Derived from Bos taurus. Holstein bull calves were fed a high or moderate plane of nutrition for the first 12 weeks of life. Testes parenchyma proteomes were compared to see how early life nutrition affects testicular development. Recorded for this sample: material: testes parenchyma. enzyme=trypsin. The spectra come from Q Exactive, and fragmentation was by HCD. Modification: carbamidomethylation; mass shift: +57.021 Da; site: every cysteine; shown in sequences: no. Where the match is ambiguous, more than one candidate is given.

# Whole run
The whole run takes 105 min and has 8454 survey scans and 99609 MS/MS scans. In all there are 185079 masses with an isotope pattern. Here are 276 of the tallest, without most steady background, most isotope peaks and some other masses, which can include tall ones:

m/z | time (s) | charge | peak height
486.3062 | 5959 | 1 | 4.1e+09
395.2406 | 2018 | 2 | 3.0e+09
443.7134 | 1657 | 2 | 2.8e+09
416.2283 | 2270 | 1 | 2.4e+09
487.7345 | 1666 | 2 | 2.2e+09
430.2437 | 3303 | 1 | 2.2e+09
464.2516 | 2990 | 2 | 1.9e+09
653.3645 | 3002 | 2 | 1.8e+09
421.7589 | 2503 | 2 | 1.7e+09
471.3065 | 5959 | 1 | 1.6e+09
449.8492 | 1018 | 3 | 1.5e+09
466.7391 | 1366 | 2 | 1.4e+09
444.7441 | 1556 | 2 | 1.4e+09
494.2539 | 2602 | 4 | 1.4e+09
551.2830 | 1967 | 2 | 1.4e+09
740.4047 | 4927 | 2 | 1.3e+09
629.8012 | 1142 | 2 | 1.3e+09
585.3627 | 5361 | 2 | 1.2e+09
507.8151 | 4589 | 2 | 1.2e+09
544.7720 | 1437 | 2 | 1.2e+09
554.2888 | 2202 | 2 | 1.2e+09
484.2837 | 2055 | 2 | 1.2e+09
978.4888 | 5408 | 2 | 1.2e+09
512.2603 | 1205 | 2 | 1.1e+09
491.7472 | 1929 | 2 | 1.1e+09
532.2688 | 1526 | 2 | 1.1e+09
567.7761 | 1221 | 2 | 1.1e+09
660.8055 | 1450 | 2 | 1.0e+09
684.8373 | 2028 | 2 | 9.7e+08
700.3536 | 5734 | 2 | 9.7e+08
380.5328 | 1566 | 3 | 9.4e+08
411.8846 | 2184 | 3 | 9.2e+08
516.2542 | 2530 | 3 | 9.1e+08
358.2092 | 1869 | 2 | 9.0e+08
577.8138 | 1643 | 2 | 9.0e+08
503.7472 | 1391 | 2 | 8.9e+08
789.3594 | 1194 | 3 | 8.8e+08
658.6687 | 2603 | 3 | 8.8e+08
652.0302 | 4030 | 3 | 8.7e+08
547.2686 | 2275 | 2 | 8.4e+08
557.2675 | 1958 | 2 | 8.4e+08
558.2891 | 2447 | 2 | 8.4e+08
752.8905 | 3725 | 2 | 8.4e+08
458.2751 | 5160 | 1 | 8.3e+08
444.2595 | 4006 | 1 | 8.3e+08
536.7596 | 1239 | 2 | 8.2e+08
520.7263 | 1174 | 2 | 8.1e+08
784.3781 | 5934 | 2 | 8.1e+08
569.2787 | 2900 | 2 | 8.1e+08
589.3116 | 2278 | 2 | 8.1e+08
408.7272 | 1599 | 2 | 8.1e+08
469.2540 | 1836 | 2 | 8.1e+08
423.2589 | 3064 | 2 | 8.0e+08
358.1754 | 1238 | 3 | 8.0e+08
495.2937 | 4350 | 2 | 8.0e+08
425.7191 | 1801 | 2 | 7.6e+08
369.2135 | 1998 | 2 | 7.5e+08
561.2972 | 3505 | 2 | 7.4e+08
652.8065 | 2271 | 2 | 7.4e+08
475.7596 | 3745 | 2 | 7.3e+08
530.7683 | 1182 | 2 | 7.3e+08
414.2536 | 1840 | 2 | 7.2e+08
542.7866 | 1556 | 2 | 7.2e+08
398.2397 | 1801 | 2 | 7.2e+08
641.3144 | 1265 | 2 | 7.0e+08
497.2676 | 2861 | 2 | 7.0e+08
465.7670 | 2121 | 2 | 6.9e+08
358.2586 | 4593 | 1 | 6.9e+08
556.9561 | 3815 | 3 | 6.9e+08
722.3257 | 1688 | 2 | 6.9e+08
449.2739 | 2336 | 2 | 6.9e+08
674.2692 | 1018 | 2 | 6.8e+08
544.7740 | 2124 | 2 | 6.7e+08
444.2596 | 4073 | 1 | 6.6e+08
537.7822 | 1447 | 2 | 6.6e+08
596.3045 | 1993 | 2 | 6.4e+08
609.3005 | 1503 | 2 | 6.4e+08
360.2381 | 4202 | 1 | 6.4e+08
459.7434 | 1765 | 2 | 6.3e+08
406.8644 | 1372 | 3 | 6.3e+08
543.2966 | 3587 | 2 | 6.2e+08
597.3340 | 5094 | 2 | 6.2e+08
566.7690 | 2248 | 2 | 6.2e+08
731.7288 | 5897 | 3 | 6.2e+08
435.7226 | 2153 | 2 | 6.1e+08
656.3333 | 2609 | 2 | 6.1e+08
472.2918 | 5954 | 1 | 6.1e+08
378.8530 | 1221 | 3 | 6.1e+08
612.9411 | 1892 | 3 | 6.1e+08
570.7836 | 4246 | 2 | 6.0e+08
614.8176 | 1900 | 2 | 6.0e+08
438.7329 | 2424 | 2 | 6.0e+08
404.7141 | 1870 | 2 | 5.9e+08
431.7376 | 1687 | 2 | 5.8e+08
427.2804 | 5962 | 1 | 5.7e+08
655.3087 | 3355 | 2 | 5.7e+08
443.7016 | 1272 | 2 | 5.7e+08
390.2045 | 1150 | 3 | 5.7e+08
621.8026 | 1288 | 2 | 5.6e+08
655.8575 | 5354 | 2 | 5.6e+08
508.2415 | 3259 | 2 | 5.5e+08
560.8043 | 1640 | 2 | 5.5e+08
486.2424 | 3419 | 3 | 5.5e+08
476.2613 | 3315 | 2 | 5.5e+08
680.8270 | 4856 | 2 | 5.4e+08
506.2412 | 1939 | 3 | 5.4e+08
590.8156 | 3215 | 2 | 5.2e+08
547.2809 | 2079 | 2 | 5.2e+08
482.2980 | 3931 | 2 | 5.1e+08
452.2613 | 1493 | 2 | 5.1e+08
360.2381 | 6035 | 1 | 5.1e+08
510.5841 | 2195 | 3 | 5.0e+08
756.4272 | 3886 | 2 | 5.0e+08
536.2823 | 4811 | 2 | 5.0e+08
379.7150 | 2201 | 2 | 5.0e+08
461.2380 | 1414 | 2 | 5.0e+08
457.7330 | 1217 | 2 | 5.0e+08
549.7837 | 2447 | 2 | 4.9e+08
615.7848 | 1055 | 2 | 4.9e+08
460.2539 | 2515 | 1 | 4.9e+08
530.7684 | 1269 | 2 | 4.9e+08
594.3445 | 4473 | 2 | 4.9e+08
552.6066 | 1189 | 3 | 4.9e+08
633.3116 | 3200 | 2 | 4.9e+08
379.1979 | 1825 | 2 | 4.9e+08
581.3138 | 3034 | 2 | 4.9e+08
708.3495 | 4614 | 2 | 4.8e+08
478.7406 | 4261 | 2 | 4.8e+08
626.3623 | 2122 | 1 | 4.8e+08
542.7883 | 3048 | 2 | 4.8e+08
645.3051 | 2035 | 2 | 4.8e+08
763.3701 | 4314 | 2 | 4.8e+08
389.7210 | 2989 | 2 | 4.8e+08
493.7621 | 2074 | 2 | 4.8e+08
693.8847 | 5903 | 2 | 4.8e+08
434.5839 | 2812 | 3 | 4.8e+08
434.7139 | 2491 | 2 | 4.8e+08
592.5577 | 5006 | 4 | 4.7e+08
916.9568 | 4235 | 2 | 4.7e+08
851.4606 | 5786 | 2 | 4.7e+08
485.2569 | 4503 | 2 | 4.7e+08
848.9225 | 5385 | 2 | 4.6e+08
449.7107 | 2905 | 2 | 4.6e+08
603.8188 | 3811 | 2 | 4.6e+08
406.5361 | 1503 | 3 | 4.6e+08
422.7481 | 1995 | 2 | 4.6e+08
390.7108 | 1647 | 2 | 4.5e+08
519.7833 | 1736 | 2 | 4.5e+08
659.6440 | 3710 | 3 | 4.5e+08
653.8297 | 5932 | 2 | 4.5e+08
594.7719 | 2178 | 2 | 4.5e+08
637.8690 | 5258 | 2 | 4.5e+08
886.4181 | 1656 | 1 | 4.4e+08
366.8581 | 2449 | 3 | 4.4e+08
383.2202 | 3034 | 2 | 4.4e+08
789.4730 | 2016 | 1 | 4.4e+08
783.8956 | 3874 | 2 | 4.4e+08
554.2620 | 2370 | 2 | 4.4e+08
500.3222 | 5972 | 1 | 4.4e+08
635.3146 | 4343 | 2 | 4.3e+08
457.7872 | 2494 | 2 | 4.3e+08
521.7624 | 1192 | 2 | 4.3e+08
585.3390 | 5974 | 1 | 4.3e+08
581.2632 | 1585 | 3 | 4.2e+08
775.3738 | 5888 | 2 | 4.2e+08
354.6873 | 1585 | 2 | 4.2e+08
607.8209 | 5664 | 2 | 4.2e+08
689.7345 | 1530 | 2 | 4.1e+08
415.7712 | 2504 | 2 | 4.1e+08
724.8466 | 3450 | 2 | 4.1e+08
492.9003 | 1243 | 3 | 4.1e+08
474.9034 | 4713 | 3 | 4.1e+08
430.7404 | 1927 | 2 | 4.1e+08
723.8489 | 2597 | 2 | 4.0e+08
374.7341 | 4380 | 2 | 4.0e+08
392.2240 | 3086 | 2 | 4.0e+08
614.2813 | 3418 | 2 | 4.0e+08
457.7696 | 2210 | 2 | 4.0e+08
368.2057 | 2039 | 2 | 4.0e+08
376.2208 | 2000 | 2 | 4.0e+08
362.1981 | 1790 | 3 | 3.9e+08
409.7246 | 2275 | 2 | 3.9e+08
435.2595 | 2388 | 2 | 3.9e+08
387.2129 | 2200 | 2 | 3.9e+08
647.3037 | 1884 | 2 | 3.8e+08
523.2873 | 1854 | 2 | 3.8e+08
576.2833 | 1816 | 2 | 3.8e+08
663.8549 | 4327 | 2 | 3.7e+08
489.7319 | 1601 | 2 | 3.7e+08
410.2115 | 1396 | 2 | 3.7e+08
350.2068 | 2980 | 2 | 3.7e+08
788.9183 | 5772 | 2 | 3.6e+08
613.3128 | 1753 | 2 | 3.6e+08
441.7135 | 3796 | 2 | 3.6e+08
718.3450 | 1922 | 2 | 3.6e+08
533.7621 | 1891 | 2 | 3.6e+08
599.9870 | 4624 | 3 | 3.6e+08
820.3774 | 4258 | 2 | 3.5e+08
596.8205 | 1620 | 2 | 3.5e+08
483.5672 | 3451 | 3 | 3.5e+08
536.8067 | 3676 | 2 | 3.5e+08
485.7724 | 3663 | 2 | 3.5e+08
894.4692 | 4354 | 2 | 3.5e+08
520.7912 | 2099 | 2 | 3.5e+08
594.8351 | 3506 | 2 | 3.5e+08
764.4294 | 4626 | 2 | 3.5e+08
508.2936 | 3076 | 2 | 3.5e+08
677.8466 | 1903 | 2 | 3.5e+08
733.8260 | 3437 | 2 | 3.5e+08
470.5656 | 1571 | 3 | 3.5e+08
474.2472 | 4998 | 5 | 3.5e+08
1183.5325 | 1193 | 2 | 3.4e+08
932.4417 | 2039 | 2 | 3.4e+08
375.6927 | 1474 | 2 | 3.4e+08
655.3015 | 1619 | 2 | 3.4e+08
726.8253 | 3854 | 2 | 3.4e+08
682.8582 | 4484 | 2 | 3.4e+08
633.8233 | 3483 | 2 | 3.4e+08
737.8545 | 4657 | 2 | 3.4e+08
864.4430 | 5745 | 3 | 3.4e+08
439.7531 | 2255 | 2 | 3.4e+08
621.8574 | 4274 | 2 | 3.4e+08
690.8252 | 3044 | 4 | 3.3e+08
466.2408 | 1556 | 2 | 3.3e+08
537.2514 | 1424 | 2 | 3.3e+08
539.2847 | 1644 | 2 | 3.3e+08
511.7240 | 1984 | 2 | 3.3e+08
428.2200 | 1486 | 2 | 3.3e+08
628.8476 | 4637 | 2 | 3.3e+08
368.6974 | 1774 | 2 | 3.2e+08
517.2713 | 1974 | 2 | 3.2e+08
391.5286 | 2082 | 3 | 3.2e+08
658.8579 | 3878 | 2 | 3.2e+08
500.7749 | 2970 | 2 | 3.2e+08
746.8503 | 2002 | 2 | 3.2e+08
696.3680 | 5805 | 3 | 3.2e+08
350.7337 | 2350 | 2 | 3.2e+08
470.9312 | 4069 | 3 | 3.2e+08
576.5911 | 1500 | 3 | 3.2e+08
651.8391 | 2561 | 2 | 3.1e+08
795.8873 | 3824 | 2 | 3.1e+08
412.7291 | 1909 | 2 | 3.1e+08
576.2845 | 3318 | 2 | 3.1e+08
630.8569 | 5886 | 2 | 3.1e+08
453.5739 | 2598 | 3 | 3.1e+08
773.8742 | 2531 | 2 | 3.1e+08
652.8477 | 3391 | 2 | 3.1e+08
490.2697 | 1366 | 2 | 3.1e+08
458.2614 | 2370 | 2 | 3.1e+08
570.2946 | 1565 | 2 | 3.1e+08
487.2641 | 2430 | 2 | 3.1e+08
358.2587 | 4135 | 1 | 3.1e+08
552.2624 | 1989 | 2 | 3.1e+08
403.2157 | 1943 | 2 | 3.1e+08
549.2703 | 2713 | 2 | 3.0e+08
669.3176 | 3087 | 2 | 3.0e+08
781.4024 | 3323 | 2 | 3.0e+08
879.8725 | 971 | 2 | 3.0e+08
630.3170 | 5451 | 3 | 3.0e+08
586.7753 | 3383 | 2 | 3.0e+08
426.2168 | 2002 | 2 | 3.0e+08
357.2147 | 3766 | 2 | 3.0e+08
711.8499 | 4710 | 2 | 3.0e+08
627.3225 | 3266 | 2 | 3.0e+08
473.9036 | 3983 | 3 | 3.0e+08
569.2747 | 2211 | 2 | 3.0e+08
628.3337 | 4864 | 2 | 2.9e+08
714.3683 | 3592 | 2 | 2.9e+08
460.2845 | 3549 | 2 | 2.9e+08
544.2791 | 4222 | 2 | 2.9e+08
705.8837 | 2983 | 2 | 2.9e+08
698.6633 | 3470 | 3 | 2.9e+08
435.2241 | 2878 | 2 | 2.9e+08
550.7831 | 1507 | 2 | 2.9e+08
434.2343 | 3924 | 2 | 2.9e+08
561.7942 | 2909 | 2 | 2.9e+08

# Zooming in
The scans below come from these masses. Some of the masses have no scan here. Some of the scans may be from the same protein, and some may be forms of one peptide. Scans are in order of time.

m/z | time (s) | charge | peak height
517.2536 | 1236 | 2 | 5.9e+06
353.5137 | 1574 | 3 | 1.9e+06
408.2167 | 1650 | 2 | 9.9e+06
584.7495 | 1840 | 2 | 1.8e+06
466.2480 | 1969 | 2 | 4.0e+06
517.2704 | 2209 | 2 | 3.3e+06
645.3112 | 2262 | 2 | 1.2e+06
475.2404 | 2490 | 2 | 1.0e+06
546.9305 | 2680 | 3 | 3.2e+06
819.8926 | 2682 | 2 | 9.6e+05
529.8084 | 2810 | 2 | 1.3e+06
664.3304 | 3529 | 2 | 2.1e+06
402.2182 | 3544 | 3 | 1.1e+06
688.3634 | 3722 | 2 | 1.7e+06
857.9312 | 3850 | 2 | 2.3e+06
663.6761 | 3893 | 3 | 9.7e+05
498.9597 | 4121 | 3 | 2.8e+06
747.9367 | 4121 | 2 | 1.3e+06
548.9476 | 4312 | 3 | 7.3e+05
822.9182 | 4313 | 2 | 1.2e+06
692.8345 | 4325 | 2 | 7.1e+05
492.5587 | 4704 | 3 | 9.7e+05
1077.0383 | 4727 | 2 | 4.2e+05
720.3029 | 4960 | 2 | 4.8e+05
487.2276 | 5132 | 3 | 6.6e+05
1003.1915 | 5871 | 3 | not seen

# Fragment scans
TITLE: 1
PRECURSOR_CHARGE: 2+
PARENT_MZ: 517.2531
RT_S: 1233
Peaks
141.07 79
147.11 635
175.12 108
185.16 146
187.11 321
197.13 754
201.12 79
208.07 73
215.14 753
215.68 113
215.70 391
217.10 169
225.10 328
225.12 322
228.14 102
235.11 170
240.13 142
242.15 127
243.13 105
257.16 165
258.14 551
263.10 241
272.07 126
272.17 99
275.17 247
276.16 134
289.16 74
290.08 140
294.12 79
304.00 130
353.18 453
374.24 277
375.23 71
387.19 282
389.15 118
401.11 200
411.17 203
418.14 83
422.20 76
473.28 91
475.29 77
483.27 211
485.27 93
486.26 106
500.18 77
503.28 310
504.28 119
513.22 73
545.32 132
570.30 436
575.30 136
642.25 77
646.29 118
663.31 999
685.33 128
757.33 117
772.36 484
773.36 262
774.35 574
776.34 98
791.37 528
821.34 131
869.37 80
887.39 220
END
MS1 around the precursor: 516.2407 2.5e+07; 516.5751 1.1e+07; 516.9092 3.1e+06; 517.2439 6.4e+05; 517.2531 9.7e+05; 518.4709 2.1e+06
Suggested sequence: ELQCEVQK
Reliability: 99%
Next best: none found
From: Nesprin-2 (SYNE2, F1MF78)
Assignments: 147.11 -> y1, 215.14 -> a2, 225.12 -> b2-H2O, 228.14 -> int(VQ), 242.15 -> int(LQ), 243.13 -> b2, 257.16 -> y2-H2O, 258.14 -> y2-NH3, 272.07 -> int(CE-H2O), 275.17 -> y2, 290.08 -> int(CE), 353.18 -> b3-H2O, 374.24 -> y3, 387.19 -> y6-H2O++, 389.15 -> int(CEV), 418.14 -> int(QCE), 485.27 -> y4-H2O, 503.28 -> y4, 513.22 -> b4-H2O, 642.25 -> b5-H2O, 646.29 -> y5-NH3, 663.31 -> y5, 773.36 -> y6-H2O, 774.35 -> y6-NH3, 791.37 -> y6, 887.39 -> b7
Likely also present: FDSDSPNPR/2 at m/z 517.73, with 175.12 -> y1, 263.10 -> b2, 272.17 -> y2, 483.27 -> y4, 570.30 -> y5, 685.33 -> y6, 772.36 -> y7

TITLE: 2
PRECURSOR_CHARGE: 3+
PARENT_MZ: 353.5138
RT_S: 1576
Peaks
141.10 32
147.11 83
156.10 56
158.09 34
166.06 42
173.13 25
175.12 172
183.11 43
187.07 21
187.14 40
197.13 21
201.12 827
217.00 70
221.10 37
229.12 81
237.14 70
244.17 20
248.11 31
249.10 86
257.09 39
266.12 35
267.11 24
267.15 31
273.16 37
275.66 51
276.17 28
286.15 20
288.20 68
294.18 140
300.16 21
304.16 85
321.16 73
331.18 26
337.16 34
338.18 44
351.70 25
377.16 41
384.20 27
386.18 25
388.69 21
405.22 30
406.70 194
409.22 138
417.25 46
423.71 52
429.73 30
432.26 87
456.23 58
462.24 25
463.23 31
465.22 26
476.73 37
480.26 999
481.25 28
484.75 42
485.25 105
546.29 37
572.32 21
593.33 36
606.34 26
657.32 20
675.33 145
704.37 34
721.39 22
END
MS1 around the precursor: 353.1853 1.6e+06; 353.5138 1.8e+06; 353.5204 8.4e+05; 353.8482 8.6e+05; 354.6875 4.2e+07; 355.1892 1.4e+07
Suggested sequence: FVHEEIER
Reliability: 99%
Next best: none found
From: Nesprin-2 (SYNE2, F1MF78)
Assignments: 158.09 -> y1-NH3, 175.12 -> y1, 286.15 -> y2-H2O, 304.16 -> y2, 384.20 -> b3, 406.70 -> y6++, 417.25 -> y3, 456.23 -> y7++, 546.29 -> y4, 657.32 -> y5-H2O, 675.33 -> y5

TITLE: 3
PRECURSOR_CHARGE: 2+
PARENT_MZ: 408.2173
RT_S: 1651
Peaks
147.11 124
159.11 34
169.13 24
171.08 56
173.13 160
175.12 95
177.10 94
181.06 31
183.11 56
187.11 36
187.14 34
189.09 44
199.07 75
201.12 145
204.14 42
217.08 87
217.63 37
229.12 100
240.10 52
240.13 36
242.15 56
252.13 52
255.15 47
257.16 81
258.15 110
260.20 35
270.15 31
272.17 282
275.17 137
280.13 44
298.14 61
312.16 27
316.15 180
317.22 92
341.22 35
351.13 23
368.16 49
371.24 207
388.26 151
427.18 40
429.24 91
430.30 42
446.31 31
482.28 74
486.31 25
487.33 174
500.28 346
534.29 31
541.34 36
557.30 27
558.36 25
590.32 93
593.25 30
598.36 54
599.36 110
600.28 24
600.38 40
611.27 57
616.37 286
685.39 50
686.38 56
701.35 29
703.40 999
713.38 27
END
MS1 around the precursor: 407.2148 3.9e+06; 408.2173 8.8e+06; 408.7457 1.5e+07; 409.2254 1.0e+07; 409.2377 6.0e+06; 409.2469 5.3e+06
Suggested sequence: ESVEVPR
Reliability: 99%
Next best: none found
From: Nesprin-2 (SYNE2, F1MF78)
Assignments: 175.12 -> y1, 189.09 -> a2, 199.07 -> b2-H2O, 217.08 -> b2, 255.15 -> y2-NH3, 272.17 -> y2, 298.14 -> b3-H2O, 316.15 -> b3, 371.24 -> y3, 427.18 -> b4-H2O, 500.28 -> y4, 599.36 -> y5, 686.38 -> y6

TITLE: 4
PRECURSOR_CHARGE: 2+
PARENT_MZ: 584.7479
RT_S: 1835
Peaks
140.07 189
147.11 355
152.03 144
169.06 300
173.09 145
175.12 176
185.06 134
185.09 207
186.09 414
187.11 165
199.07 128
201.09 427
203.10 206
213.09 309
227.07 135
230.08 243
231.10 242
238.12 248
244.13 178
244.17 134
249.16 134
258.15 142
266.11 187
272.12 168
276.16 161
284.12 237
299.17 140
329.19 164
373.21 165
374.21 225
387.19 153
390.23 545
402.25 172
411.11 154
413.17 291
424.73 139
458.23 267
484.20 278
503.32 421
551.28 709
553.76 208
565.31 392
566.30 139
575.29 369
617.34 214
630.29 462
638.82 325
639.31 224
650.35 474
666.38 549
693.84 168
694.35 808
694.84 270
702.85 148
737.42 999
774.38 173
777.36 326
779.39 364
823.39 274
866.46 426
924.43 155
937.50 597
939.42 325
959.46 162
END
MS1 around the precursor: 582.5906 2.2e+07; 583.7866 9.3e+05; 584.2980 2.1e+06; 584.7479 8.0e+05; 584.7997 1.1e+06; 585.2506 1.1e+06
Suggested sequence: DNCEVFQEK
Reliability: 90%
Next best: none found
From: Nesprin-2 (SYNE2, F1MF78)
Assignments: 147.11 -> y1, 230.08 -> b2, 258.15 -> y2-H2O, 276.16 -> y2, 387.19 -> y3-NH3, 551.28 -> y4, 650.35 -> y5, 779.39 -> y6, 939.42 -> y7

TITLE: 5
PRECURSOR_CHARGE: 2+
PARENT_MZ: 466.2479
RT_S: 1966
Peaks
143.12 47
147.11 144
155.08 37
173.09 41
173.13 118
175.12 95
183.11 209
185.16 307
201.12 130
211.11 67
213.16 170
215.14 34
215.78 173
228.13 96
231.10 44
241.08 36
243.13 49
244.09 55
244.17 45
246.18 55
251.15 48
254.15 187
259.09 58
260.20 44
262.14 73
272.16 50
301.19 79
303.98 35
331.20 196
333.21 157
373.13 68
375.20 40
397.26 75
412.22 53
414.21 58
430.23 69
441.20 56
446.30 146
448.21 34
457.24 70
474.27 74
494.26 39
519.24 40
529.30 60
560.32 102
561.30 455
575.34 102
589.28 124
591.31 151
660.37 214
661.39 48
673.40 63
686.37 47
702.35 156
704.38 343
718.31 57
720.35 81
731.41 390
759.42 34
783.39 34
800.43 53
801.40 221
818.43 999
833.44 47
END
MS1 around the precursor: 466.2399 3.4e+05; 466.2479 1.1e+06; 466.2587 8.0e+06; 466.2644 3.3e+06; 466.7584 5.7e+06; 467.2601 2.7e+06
Suggested sequence: EELYHLK
Reliability: 90%
Next best: none found
From: Nesprin-2 (SYNE2, F1MF78)
Assignments: 147.11 -> y1, 231.10 -> a2, 241.08 -> b2-H2O, 259.09 -> b2, 260.20 -> y2, 397.26 -> y3, 457.24 -> precursor-H2O++, 560.32 -> y4, 673.40 -> y5

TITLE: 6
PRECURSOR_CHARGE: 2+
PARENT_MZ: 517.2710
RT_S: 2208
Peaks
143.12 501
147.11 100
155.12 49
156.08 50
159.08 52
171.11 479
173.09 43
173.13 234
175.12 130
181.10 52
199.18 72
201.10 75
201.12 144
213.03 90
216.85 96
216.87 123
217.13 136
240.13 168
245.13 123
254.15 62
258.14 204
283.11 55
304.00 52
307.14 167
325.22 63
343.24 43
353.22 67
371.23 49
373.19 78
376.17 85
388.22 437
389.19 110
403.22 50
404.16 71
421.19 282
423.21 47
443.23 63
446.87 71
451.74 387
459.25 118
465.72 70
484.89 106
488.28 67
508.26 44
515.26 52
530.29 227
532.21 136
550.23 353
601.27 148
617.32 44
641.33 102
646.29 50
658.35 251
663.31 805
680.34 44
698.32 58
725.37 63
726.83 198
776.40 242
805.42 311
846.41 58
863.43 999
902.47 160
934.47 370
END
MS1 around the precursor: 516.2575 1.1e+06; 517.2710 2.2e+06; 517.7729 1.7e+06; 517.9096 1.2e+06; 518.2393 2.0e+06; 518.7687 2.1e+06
Suggested sequence: VASLLENCK
Reliability: 99%
Next best: none found
From: Nesprin-2 (SYNE2, F1MF78)
Assignments: 143.12 -> a2, 147.11 -> y1, 159.08 -> int(AS), 171.11 -> b2, 173.13 -> int(SL-CO), 201.12 -> int(SL), 240.13 -> b3-H2O, 258.14 -> b3, 307.14 -> y2, 343.24 -> a4, 353.22 -> b4-H2O, 371.23 -> b4, 404.16 -> y3-NH3, 421.19 -> y3, 423.21 -> y7-H2O++, 508.26 -> precursor-H2O++, 532.21 -> y4-H2O, 550.23 -> y4, 663.31 -> y5, 776.40 -> y6, 846.41 -> y7-NH3, 863.43 -> y7, 934.47 -> y8

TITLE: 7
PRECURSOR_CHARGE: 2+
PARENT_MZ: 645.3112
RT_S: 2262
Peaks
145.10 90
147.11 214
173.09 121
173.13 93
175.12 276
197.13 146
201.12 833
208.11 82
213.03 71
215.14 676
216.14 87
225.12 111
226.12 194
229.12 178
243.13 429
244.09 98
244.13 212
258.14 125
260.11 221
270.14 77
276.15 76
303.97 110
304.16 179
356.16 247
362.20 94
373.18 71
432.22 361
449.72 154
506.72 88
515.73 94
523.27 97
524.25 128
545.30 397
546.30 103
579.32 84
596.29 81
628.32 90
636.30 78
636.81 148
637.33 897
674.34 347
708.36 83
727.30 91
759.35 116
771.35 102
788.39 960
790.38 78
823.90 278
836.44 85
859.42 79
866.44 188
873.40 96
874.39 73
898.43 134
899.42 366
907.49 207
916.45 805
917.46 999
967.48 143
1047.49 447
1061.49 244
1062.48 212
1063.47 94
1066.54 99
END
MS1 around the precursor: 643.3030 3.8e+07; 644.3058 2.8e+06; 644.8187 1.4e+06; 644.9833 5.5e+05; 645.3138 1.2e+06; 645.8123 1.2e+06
Suggested sequence: ELMQNEIQER
Reliability: 99%
Next best: none found
From: Nesprin-2 (SYNE2, F1MF78)
Assignments: 175.12 -> y1, 215.14 -> a2, 225.12 -> b2-H2O, 243.13 -> b2, 244.09 -> int(NE), 260.11 -> int(MQ), 304.16 -> y2, 356.16 -> b3-H2O, 432.22 -> y3, 449.72 -> y7-H2O++, 515.73 -> y8-NH3++, 524.25 -> y8++, 545.30 -> y4, 636.30 -> precursor-H2O++, 674.34 -> y5, 788.39 -> y6, 898.43 -> y7-H2O, 899.42 -> y7-NH3, 916.45 -> y7, 1047.49 -> y8

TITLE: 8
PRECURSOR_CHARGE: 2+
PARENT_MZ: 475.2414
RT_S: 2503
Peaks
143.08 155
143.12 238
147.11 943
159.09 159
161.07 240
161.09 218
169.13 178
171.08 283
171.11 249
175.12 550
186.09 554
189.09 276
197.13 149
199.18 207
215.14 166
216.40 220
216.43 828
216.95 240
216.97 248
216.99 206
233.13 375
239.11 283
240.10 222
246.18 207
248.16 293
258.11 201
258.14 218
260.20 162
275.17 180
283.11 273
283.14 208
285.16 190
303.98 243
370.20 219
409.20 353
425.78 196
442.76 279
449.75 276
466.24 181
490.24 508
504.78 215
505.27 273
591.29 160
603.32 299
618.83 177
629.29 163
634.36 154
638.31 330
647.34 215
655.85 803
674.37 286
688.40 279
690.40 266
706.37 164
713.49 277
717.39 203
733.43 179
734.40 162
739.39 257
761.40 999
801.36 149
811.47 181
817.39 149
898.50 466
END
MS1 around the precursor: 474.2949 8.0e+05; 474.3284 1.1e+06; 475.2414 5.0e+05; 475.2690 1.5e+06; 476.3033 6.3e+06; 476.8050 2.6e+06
Suggested sequence: STSALWER
Reliability: 99%
Next best: none found
From: Nesprin-2 (SYNE2, F1MF78)
Assignments: 159.09 -> W immonium, 161.09 -> a2, 171.08 -> b2-H2O, 175.12 -> y1, 189.09 -> b2, 258.11 -> b3-H2O, 466.24 -> precursor-H2O++, 490.24 -> y3, 603.32 -> y4, 674.37 -> y5, 761.40 -> y6

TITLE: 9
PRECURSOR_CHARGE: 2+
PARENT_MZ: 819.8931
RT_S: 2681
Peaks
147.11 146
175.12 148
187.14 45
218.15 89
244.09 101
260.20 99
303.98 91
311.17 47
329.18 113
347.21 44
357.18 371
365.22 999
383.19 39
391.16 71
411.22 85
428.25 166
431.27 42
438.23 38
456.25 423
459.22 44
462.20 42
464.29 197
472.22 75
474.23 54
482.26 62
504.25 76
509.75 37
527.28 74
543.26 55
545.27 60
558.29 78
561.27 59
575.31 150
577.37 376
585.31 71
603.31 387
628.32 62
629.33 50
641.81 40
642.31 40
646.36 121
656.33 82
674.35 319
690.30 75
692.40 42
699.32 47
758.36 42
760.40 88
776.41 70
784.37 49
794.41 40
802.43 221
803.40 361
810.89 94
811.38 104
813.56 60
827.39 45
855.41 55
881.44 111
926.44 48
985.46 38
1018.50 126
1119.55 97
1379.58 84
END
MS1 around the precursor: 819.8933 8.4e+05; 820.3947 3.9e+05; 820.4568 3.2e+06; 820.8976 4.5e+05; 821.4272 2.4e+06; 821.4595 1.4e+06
Suggested sequence: AGLDYTHSYQNEIK
Reliability: 99%
Next best: none found
From: Nesprin-2 (SYNE2, F1MF78)
Assignments: 147.11 -> y1, 260.20 -> y2, 329.18 -> a4, 357.18 -> b4, 509.75 -> y8++, 641.81 -> y10++, 642.31 -> y10++ isotope, 690.30 -> b12++, 699.32 -> y11++, 758.36 -> b7, 784.37 -> y13++, 794.41 -> y6, 810.89 -> precursor-H2O++, 811.38 -> precursor-NH3++, 881.44 -> y7, 1018.50 -> y8, 1119.55 -> y9, 1379.58 -> b12

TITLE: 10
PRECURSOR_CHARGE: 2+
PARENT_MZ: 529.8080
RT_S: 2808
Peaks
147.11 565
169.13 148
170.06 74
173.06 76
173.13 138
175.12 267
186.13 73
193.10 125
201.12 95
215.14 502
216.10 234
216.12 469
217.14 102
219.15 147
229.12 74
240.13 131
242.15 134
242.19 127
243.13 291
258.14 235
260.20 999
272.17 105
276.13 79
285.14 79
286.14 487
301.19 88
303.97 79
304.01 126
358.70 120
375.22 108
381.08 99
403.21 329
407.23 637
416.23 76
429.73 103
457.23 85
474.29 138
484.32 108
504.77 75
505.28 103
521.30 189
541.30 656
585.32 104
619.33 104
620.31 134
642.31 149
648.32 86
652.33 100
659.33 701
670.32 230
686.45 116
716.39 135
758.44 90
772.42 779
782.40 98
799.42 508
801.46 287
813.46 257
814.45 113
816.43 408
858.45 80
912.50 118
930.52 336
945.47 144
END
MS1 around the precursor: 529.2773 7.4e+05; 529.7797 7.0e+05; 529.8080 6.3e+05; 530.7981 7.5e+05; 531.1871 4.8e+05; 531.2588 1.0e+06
Suggested sequence: KEDLVVDLK
Reliability: 99%
Next best: none found
From: Nesprin-2 (SYNE2, F1MF78)
Assignments: 147.11 -> y1, 240.13 -> b2-H2O, 242.19 -> y2-H2O, 258.14 -> b2, 260.20 -> y2, 375.22 -> y3, 457.23 -> int(EDLV), 474.29 -> y4, 521.30 -> precursor-NH3++, 585.32 -> b5, 686.45 -> y6, 782.40 -> b7-NH3, 799.42 -> b7, 801.46 -> y7, 912.50 -> b8, 930.52 -> y8

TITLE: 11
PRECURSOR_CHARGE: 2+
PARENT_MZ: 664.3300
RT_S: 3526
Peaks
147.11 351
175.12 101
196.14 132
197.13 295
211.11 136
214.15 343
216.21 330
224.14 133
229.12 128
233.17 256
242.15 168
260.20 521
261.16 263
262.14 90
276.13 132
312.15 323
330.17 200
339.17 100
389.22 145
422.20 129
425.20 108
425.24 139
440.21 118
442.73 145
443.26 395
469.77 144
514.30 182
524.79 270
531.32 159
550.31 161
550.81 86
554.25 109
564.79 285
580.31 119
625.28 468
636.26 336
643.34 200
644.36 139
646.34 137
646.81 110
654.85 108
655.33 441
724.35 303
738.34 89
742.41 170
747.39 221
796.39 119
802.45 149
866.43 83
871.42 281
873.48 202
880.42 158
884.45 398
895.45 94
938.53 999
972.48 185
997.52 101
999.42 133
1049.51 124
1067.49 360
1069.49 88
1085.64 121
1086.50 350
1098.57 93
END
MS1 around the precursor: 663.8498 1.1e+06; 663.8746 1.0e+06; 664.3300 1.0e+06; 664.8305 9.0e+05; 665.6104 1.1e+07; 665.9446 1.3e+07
Suggested sequence: QLNTFVAEYDK
Reliability: 99%
Next best: none found
From: Nesprin-2 (SYNE2, F1MF78)
Assignments: 147.11 -> y1, 214.15 -> a2, 224.14 -> b2-H2O, 242.15 -> b2, 262.14 -> y2, 339.17 -> b3-NH3, 425.20 -> y3, 440.21 -> b4-NH3, 554.25 -> y4, 625.28 -> y5, 655.33 -> precursor-H2O++, 724.35 -> y6, 871.42 -> y7, 1069.49 -> y9-NH3, 1086.50 -> y9
Likely also present: IFQPVVEAPGAAK/2 at m/z 663.88, with 261.16 -> b2, 389.22 -> b3, 443.26 -> y5, 514.30 -> y6, 643.34 -> y7, 742.41 -> y8, 938.53 -> y10

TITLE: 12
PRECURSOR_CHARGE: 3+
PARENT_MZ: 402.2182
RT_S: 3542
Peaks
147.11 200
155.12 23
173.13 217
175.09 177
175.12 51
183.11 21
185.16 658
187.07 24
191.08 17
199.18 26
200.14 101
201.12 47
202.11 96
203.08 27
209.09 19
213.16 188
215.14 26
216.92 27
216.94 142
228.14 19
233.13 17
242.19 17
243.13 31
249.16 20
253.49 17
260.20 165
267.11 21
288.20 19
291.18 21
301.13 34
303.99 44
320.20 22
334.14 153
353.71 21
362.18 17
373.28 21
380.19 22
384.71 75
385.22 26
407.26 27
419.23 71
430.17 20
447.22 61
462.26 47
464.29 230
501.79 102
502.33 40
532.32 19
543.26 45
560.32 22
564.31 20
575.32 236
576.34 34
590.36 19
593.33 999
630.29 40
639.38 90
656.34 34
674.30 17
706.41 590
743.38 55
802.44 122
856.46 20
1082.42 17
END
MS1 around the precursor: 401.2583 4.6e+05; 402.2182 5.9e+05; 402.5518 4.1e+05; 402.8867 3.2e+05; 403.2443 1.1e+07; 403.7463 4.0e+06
Suggested sequence: AMSLYHEIIK
Reliability: 99%
Next best: none found
From: Nesprin-2 (SYNE2, F1MF78)
Assignments: 147.11 -> y1, 175.09 -> a2, 203.08 -> b2, 242.19 -> y2-H2O, 260.20 -> y2, 320.20 -> y5++, 373.28 -> y3, 501.79 -> y8++, 502.33 -> y4, 639.38 -> y5, 802.44 -> y6

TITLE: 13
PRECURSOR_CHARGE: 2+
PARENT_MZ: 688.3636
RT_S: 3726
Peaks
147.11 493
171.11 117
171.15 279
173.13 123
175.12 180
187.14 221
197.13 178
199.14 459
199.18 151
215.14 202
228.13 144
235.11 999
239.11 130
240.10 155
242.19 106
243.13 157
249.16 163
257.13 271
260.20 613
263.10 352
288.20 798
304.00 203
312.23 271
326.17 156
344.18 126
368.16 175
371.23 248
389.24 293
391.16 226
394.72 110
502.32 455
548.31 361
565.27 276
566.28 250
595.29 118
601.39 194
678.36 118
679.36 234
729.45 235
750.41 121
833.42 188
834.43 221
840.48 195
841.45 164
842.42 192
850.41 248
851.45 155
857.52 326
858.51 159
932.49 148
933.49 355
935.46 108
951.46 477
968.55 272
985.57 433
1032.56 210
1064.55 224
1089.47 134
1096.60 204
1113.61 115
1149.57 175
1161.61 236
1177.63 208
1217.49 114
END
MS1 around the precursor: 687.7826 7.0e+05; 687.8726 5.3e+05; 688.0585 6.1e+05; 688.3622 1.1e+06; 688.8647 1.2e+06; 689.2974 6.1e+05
Suggested sequence: DFQQQQVLELK
Reliability: 99%
Next best: none found
From: Nesprin-2 (SYNE2, F1MF78)
Assignments: 147.11 -> y1, 235.11 -> a2, 242.19 -> y2-H2O, 260.20 -> y2, 263.10 -> b2, 371.23 -> y3-H2O, 389.24 -> y3, 391.16 -> b3, 502.32 -> y4, 548.31 -> y9-H2O++, 601.39 -> y5, 679.36 -> precursor-H2O++, 729.45 -> y6, 840.48 -> y7-NH3, 857.52 -> y7, 968.55 -> y8-NH3, 985.57 -> y8, 1096.60 -> y9-NH3, 1113.61 -> y9

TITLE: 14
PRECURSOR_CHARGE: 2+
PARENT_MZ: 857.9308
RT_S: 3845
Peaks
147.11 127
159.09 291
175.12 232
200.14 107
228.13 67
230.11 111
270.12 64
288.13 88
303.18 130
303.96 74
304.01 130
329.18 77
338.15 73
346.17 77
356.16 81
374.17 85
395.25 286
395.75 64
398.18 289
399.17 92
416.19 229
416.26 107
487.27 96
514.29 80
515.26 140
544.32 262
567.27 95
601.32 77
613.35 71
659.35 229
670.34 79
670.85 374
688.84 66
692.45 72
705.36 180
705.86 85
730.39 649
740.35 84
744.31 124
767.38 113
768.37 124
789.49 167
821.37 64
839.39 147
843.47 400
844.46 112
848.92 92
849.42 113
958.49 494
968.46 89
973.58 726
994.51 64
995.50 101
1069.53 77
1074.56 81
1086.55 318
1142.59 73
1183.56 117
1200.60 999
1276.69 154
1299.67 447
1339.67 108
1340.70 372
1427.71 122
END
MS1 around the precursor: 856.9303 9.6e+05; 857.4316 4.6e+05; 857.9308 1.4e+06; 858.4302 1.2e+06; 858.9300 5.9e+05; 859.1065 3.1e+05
Suggested sequence: WTQVNQDIADQLQR
Reliability: 99%
Next best: none found
From: Nesprin-2 (SYNE2, F1MF78)
Assignments: 159.09 -> W immonium, 175.12 -> y1, 200.14 -> int(QV-CO), 228.13 -> int(QV), 230.11 -> int(TQ), 270.12 -> b2-H2O, 288.13 -> b2, 303.18 -> y2, 329.18 -> int(TQV), 398.18 -> b3-H2O, 399.17 -> b3-NH3, 416.19 -> b3, 416.26 -> y3, 487.27 -> a4, 515.26 -> b4, 544.32 -> y4, 659.35 -> y5, 705.36 -> y12-H2O++, 705.86 -> y12-NH3++, 730.39 -> y6, 740.35 -> b6-NH3, 843.47 -> y7, 848.92 -> precursor-H2O++, 849.42 -> precursor-NH3++, 958.49 -> y8, 968.46 -> b8-NH3, 1069.53 -> y9-NH3, 1086.55 -> y9, 1183.56 -> y10-NH3, 1200.60 -> y10, 1299.67 -> y11, 1427.71 -> y12

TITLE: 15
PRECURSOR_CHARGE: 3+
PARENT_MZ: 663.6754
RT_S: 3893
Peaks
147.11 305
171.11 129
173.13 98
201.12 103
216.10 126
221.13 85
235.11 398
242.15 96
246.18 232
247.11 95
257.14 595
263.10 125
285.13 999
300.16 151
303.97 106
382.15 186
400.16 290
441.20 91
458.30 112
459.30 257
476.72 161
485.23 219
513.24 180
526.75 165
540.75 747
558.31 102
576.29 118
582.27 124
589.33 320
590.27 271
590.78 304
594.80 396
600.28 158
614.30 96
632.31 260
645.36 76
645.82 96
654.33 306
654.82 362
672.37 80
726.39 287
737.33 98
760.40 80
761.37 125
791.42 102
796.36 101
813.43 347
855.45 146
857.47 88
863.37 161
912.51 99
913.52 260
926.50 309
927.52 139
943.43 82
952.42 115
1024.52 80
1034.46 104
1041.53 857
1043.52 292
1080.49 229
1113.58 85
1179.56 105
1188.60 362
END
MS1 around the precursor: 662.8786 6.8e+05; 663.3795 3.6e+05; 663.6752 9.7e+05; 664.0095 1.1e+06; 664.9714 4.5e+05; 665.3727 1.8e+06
Suggested sequence: DFQQQQVLELKPMEQK
Reliability: 90%
Next best: none found
From: Nesprin-2 (SYNE2, F1MF78)
Assignments: 147.11 -> y1, 235.11 -> a2, 263.10 -> b2, 558.31 -> y9++, 614.30 -> y5-H2O, 632.31 -> y5, 760.40 -> y6, 791.42 -> y13-NH3++, 855.45 -> y14-NH3++

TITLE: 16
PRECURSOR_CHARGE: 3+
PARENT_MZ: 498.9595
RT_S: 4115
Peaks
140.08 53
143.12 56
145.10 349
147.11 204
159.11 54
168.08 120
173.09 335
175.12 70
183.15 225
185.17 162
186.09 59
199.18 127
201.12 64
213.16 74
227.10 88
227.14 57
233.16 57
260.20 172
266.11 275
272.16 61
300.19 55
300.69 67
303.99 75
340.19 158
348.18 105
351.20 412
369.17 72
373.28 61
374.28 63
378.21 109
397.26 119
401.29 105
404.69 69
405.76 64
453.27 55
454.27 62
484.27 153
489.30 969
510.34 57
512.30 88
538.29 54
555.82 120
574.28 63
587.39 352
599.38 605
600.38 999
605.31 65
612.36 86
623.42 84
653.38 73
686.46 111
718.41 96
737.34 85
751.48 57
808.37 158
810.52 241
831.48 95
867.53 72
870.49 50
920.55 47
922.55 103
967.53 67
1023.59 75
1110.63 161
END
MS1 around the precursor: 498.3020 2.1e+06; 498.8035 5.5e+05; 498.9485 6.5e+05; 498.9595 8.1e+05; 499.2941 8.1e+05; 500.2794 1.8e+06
Suggested sequence: TAVLSTGNQLLHLK
Reliability: 99%
Next best: none found
From: Nesprin-2 (SYNE2, F1MF78)
Assignments: 145.10 -> a2, 147.11 -> y1, 173.09 -> b2, 260.20 -> y2, 272.16 -> b3, 300.19 -> int(VLS), 397.26 -> y3, 453.27 -> y8-NH3++, 510.34 -> y4, 512.30 -> y9++, 555.82 -> y10++, 612.36 -> y11++, 623.42 -> y5, 653.38 -> y12-NH3++, 751.48 -> y6, 922.55 -> y8, 1023.59 -> y9, 1110.63 -> y10

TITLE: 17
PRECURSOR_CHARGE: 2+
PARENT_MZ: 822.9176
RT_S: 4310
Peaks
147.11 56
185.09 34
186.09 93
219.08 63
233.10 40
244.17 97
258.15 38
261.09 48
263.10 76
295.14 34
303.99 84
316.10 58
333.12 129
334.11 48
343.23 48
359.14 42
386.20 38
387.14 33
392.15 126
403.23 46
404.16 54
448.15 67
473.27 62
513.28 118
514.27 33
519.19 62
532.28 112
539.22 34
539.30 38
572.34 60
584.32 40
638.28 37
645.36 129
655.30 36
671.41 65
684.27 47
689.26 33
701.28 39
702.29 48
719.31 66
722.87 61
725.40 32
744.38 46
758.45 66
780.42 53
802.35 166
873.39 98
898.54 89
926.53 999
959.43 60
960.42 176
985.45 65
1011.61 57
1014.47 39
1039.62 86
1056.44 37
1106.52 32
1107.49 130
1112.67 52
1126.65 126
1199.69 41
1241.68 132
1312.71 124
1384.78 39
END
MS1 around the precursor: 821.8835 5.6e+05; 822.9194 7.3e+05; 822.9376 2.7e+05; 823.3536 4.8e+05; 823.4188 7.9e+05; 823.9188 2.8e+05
Suggested sequence: ANM(ox)ADSLPALLEQQK
Reliability: 99%
Next best: none found
From: Nesprin-2 (SYNE2, F1MF78)
Assignments: 147.11 -> y1, 186.09 -> b2, 219.08 -> int(M(ox)A), 258.15 -> y2-NH3, 316.10 -> b3-NH3, 333.12 -> b3, 334.11 -> int(M(ox)AD), 386.20 -> y3-NH3, 387.14 -> b4-NH3, 403.23 -> y3, 404.16 -> b4, 448.15 -> int(NM(ox)AD), 519.19 -> b5, 532.28 -> y4, 645.36 -> y5, 655.30 -> b7-CH4SO, 702.29 -> b7-NH3, 719.31 -> b7, 758.45 -> y6, 926.53 -> y8, 1039.62 -> y9, 1126.65 -> y10, 1241.68 -> y11, 1312.71 -> y12

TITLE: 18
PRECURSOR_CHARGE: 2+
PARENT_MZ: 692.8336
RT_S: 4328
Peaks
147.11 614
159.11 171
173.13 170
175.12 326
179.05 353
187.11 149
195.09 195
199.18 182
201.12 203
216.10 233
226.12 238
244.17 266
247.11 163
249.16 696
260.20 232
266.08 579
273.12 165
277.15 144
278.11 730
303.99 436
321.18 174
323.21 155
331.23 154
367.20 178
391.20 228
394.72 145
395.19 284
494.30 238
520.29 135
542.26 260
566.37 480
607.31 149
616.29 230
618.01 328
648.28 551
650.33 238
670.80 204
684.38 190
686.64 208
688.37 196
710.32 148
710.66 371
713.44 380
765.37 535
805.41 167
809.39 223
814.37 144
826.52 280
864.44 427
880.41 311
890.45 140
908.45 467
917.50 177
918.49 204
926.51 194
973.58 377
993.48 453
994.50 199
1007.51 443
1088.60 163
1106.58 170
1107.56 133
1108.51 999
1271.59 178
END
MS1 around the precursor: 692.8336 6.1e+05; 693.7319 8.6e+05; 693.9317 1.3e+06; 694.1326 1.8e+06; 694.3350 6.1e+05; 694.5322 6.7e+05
Suggested sequence: LYDEVNMMTIR
Reliability: 99%
Next best: none found
From: Nesprin-2 (SYNE2, F1MF78)
Assignments: 175.12 -> y1, 249.16 -> a2, 277.15 -> b2, 520.29 -> y4, 765.37 -> y6, 864.44 -> y7, 993.48 -> y8, 1108.51 -> y9, 1271.59 -> y10

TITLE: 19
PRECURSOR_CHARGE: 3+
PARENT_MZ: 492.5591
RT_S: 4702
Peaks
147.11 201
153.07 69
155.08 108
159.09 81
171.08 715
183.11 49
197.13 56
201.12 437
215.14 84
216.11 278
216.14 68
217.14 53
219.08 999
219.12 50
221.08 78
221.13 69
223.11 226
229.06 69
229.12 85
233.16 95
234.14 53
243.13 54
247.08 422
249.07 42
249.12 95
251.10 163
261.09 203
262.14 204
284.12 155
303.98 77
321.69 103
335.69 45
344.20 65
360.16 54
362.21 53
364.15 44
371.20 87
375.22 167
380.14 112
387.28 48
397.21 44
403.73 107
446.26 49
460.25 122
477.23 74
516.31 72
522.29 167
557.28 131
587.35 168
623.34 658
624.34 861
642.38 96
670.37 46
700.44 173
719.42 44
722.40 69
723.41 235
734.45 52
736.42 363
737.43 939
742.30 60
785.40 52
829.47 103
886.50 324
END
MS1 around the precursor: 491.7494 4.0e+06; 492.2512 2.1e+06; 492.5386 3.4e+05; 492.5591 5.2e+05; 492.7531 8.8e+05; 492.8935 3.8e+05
Suggested sequence: M(ox)WDELDLWHSK
Reliability: 90%
Next best: none found
From: Nesprin-2 (SYNE2, F1MF78)
Assignments: 147.11 -> y1, 159.09 -> W immonium, 234.14 -> y2, 335.69 -> y5++, 371.20 -> y3, 557.28 -> y4, 670.37 -> y5, 742.30 -> b6-CH4SO, 785.40 -> y6

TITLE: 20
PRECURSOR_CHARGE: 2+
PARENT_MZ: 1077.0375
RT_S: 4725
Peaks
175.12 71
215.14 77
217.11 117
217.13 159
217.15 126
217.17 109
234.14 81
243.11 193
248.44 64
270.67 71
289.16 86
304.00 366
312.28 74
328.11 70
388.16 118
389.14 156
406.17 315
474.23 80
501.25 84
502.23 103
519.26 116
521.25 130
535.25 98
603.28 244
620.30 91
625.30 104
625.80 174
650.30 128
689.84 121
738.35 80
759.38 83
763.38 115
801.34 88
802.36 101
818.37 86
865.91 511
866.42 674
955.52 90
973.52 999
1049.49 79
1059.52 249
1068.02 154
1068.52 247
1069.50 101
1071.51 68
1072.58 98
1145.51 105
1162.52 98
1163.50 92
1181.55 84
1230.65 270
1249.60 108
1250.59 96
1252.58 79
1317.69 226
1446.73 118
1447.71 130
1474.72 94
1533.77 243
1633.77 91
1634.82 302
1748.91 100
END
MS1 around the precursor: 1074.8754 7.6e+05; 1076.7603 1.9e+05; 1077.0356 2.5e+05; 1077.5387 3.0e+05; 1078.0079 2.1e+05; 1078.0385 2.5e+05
Suggested sequence: QNYLTSESGTVPLLEDTASK
Reliability: 99%
Next best: none found
From: Nesprin-2 (SYNE2, F1MF78)
Assignments: 215.14 -> int(LT), 234.14 -> y2, 243.11 -> b2, 388.16 -> b3-H2O, 389.14 -> b3-NH3, 406.17 -> b3, 501.25 -> b4-H2O, 502.23 -> b4-NH3, 519.26 -> b4, 521.25 -> y5, 603.28 -> b5-NH3, 620.30 -> b5, 650.30 -> y6, 763.38 -> y7, 818.37 -> b7-H2O, 973.52 -> y9, 1068.02 -> precursor-H2O++, 1068.52 -> precursor-NH3++, 1072.58 -> y10, 1230.65 -> y12, 1317.69 -> y13, 1446.73 -> y14, 1533.77 -> y15, 1634.82 -> y16

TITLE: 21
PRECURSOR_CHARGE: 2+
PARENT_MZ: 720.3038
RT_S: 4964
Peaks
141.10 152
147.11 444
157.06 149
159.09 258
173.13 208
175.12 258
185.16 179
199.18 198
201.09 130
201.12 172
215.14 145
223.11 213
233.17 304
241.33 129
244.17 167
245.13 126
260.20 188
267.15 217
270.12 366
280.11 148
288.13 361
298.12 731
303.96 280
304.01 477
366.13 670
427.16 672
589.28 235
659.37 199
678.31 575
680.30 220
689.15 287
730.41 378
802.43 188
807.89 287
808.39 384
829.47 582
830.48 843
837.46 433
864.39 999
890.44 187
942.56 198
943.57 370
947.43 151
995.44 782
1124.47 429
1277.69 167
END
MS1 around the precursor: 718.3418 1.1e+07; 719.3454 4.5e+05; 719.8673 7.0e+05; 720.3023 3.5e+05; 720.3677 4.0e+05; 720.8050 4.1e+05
Suggested sequence: EWEMWCEELK
Reliability: 99%
Next best: none found
From: Nesprin-2 (SYNE2, F1MF78)
Assignments: 147.11 -> y1, 159.09 -> W immonium, 260.20 -> y2, 288.13 -> a2, 298.12 -> b2-H2O, 427.16 -> b3-H2O, 678.31 -> y5, 864.39 -> y6, 995.44 -> y7, 1124.47 -> y8
Likely also present: YSDMIVAAIQAEK/2 at m/z 719.87, with 366.13 -> b3, 659.37 -> y6, 730.41 -> y7, 829.47 -> y8, 942.56 -> y9

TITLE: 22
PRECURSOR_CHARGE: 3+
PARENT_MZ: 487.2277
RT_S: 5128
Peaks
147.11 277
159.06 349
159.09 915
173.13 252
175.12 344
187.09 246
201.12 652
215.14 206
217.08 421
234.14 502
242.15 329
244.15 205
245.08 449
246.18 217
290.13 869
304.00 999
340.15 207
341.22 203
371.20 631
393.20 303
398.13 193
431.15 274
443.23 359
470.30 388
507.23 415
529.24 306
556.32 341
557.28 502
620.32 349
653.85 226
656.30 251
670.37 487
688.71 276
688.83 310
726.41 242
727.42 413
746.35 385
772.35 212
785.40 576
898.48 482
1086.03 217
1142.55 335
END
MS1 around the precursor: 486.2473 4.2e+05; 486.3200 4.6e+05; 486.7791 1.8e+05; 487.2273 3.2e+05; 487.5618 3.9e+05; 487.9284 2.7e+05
Relative to scan 19, this peptide measures about 15.99 Da lighter. Recurring here: scan 19's y1, y2, y3, y4, y5 and y6.
Suggested sequence: MWDELDLWHSK
Reliability: 99%
Next best: none found
From: Nesprin-2 (SYNE2, F1MF78)
Assignments: 147.11 -> y1, 159.09 -> W immonium, 234.14 -> y2, 290.13 -> a2, 371.20 -> y3, 393.20 -> y6++, 431.15 -> int(WDE), 557.28 -> y4, 656.30 -> y10-NH3++, 670.37 -> y5, 785.40 -> y6, 898.48 -> y7, 1142.55 -> y9

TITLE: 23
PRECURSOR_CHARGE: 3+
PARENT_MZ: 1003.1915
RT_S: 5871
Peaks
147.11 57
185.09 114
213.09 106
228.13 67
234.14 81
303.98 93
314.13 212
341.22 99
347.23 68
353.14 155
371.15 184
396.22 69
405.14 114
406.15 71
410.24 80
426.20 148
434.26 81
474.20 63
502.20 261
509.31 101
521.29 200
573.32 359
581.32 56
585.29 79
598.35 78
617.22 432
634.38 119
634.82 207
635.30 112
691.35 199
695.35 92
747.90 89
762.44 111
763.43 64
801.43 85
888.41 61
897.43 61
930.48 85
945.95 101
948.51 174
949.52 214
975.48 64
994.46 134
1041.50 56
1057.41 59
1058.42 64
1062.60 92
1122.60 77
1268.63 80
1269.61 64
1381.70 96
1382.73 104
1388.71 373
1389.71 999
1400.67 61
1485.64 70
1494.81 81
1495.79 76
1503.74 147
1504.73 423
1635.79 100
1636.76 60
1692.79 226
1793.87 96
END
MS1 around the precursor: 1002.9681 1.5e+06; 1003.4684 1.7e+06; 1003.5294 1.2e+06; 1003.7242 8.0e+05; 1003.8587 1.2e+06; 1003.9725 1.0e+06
Suggested sequence: FVHEEIEREVIILDNLQEEVPEISK
Reliability: 90%
Next best: none found
From: Nesprin-2 (SYNE2, F1MF78)
Assignments: 147.11 -> y1, 234.14 -> y2, 347.23 -> y3, 573.32 -> y5, 585.29 -> b9++, 634.82 -> b10++, 691.35 -> b11++, 747.90 -> b12++, 801.43 -> y7, 930.48 -> y8, 1041.50 -> y9-NH3, 1268.63 -> b10, 1381.70 -> b11, 1400.67 -> y12, 1494.81 -> b12, 1495.79 -> y13-H2O
Likely also present: DPTGMDPDDIWQLSSSLK/2 at m/z 1002.97, with 213.09 -> b2, 314.13 -> b3, 371.15 -> b4, 502.20 -> b5, 521.29 -> y5, 617.22 -> b6, 634.38 -> y6, 948.51 -> y8, 1057.41 -> b10, 1388.71 -> y12

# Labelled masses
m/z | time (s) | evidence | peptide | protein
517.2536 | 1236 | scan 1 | ELQCEVQK | SYNE2
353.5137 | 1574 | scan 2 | FVHEEIER | SYNE2
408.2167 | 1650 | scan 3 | ESVEVPR | SYNE2
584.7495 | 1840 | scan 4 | DNCEVFQEK | SYNE2
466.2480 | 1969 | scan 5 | EELYHLK | SYNE2
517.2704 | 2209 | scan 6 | VASLLENCK | SYNE2
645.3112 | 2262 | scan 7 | ELMQNEIQER | SYNE2
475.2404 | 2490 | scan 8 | STSALWER | SYNE2
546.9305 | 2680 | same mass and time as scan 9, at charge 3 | AGLDYTHSYQNEIK | SYNE2
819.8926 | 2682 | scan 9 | AGLDYTHSYQNEIK | SYNE2
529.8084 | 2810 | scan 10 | KEDLVVDLK | SYNE2
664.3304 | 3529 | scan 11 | QLNTFVAEYDK | SYNE2
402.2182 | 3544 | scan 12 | AMSLYHEIIK | SYNE2
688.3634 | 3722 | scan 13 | DFQQQQVLELK | SYNE2
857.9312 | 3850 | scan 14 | WTQVNQDIADQLQR | SYNE2
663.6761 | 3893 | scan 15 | DFQQQQVLELKPMEQK | SYNE2
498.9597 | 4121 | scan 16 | TAVLSTGNQLLHLK | SYNE2
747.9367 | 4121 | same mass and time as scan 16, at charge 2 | TAVLSTGNQLLHLK | SYNE2
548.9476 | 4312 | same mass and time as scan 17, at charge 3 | ANM(ox)ADSLPALLEQQK | SYNE2
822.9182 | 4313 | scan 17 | ANM(ox)ADSLPALLEQQK | SYNE2
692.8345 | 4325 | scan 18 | LYDEVNMMTIR | SYNE2
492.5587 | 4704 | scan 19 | M(ox)WDELDLWHSK | SYNE2
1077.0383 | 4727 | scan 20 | QNYLTSESGTVPLLEDTASK | SYNE2
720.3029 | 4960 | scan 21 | EWEMWCEELK | SYNE2
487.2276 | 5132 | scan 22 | MWDELDLWHSK | SYNE2
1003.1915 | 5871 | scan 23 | FVHEEIEREVIILDNLQEEVPEISK | SYNE2

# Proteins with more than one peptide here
- Scans 1, 2, 3, 4, 5, 6, 7, 8, 9, 10, 11, 12, 13, 14, 15, 16, 17, 18, 19, 20, 21, 22 and 23: 22 peptides of Nesprin-2 (SYNE2, F1MF78). These scans cover residues 2985-2991, 3043-3053, 3100-3109, 3197-3205, 3298-3304, 3449-3456, 3466-3475, 3480-3504, 3583-3592, 3730-3740, 4060-4068, 4297-4305, 4386-4401, 4635-4648, 5011-5024, 5236-5255, 5290-5300, 5371-5384, 5439-5446 and 5624-5638 of its 6920 residues.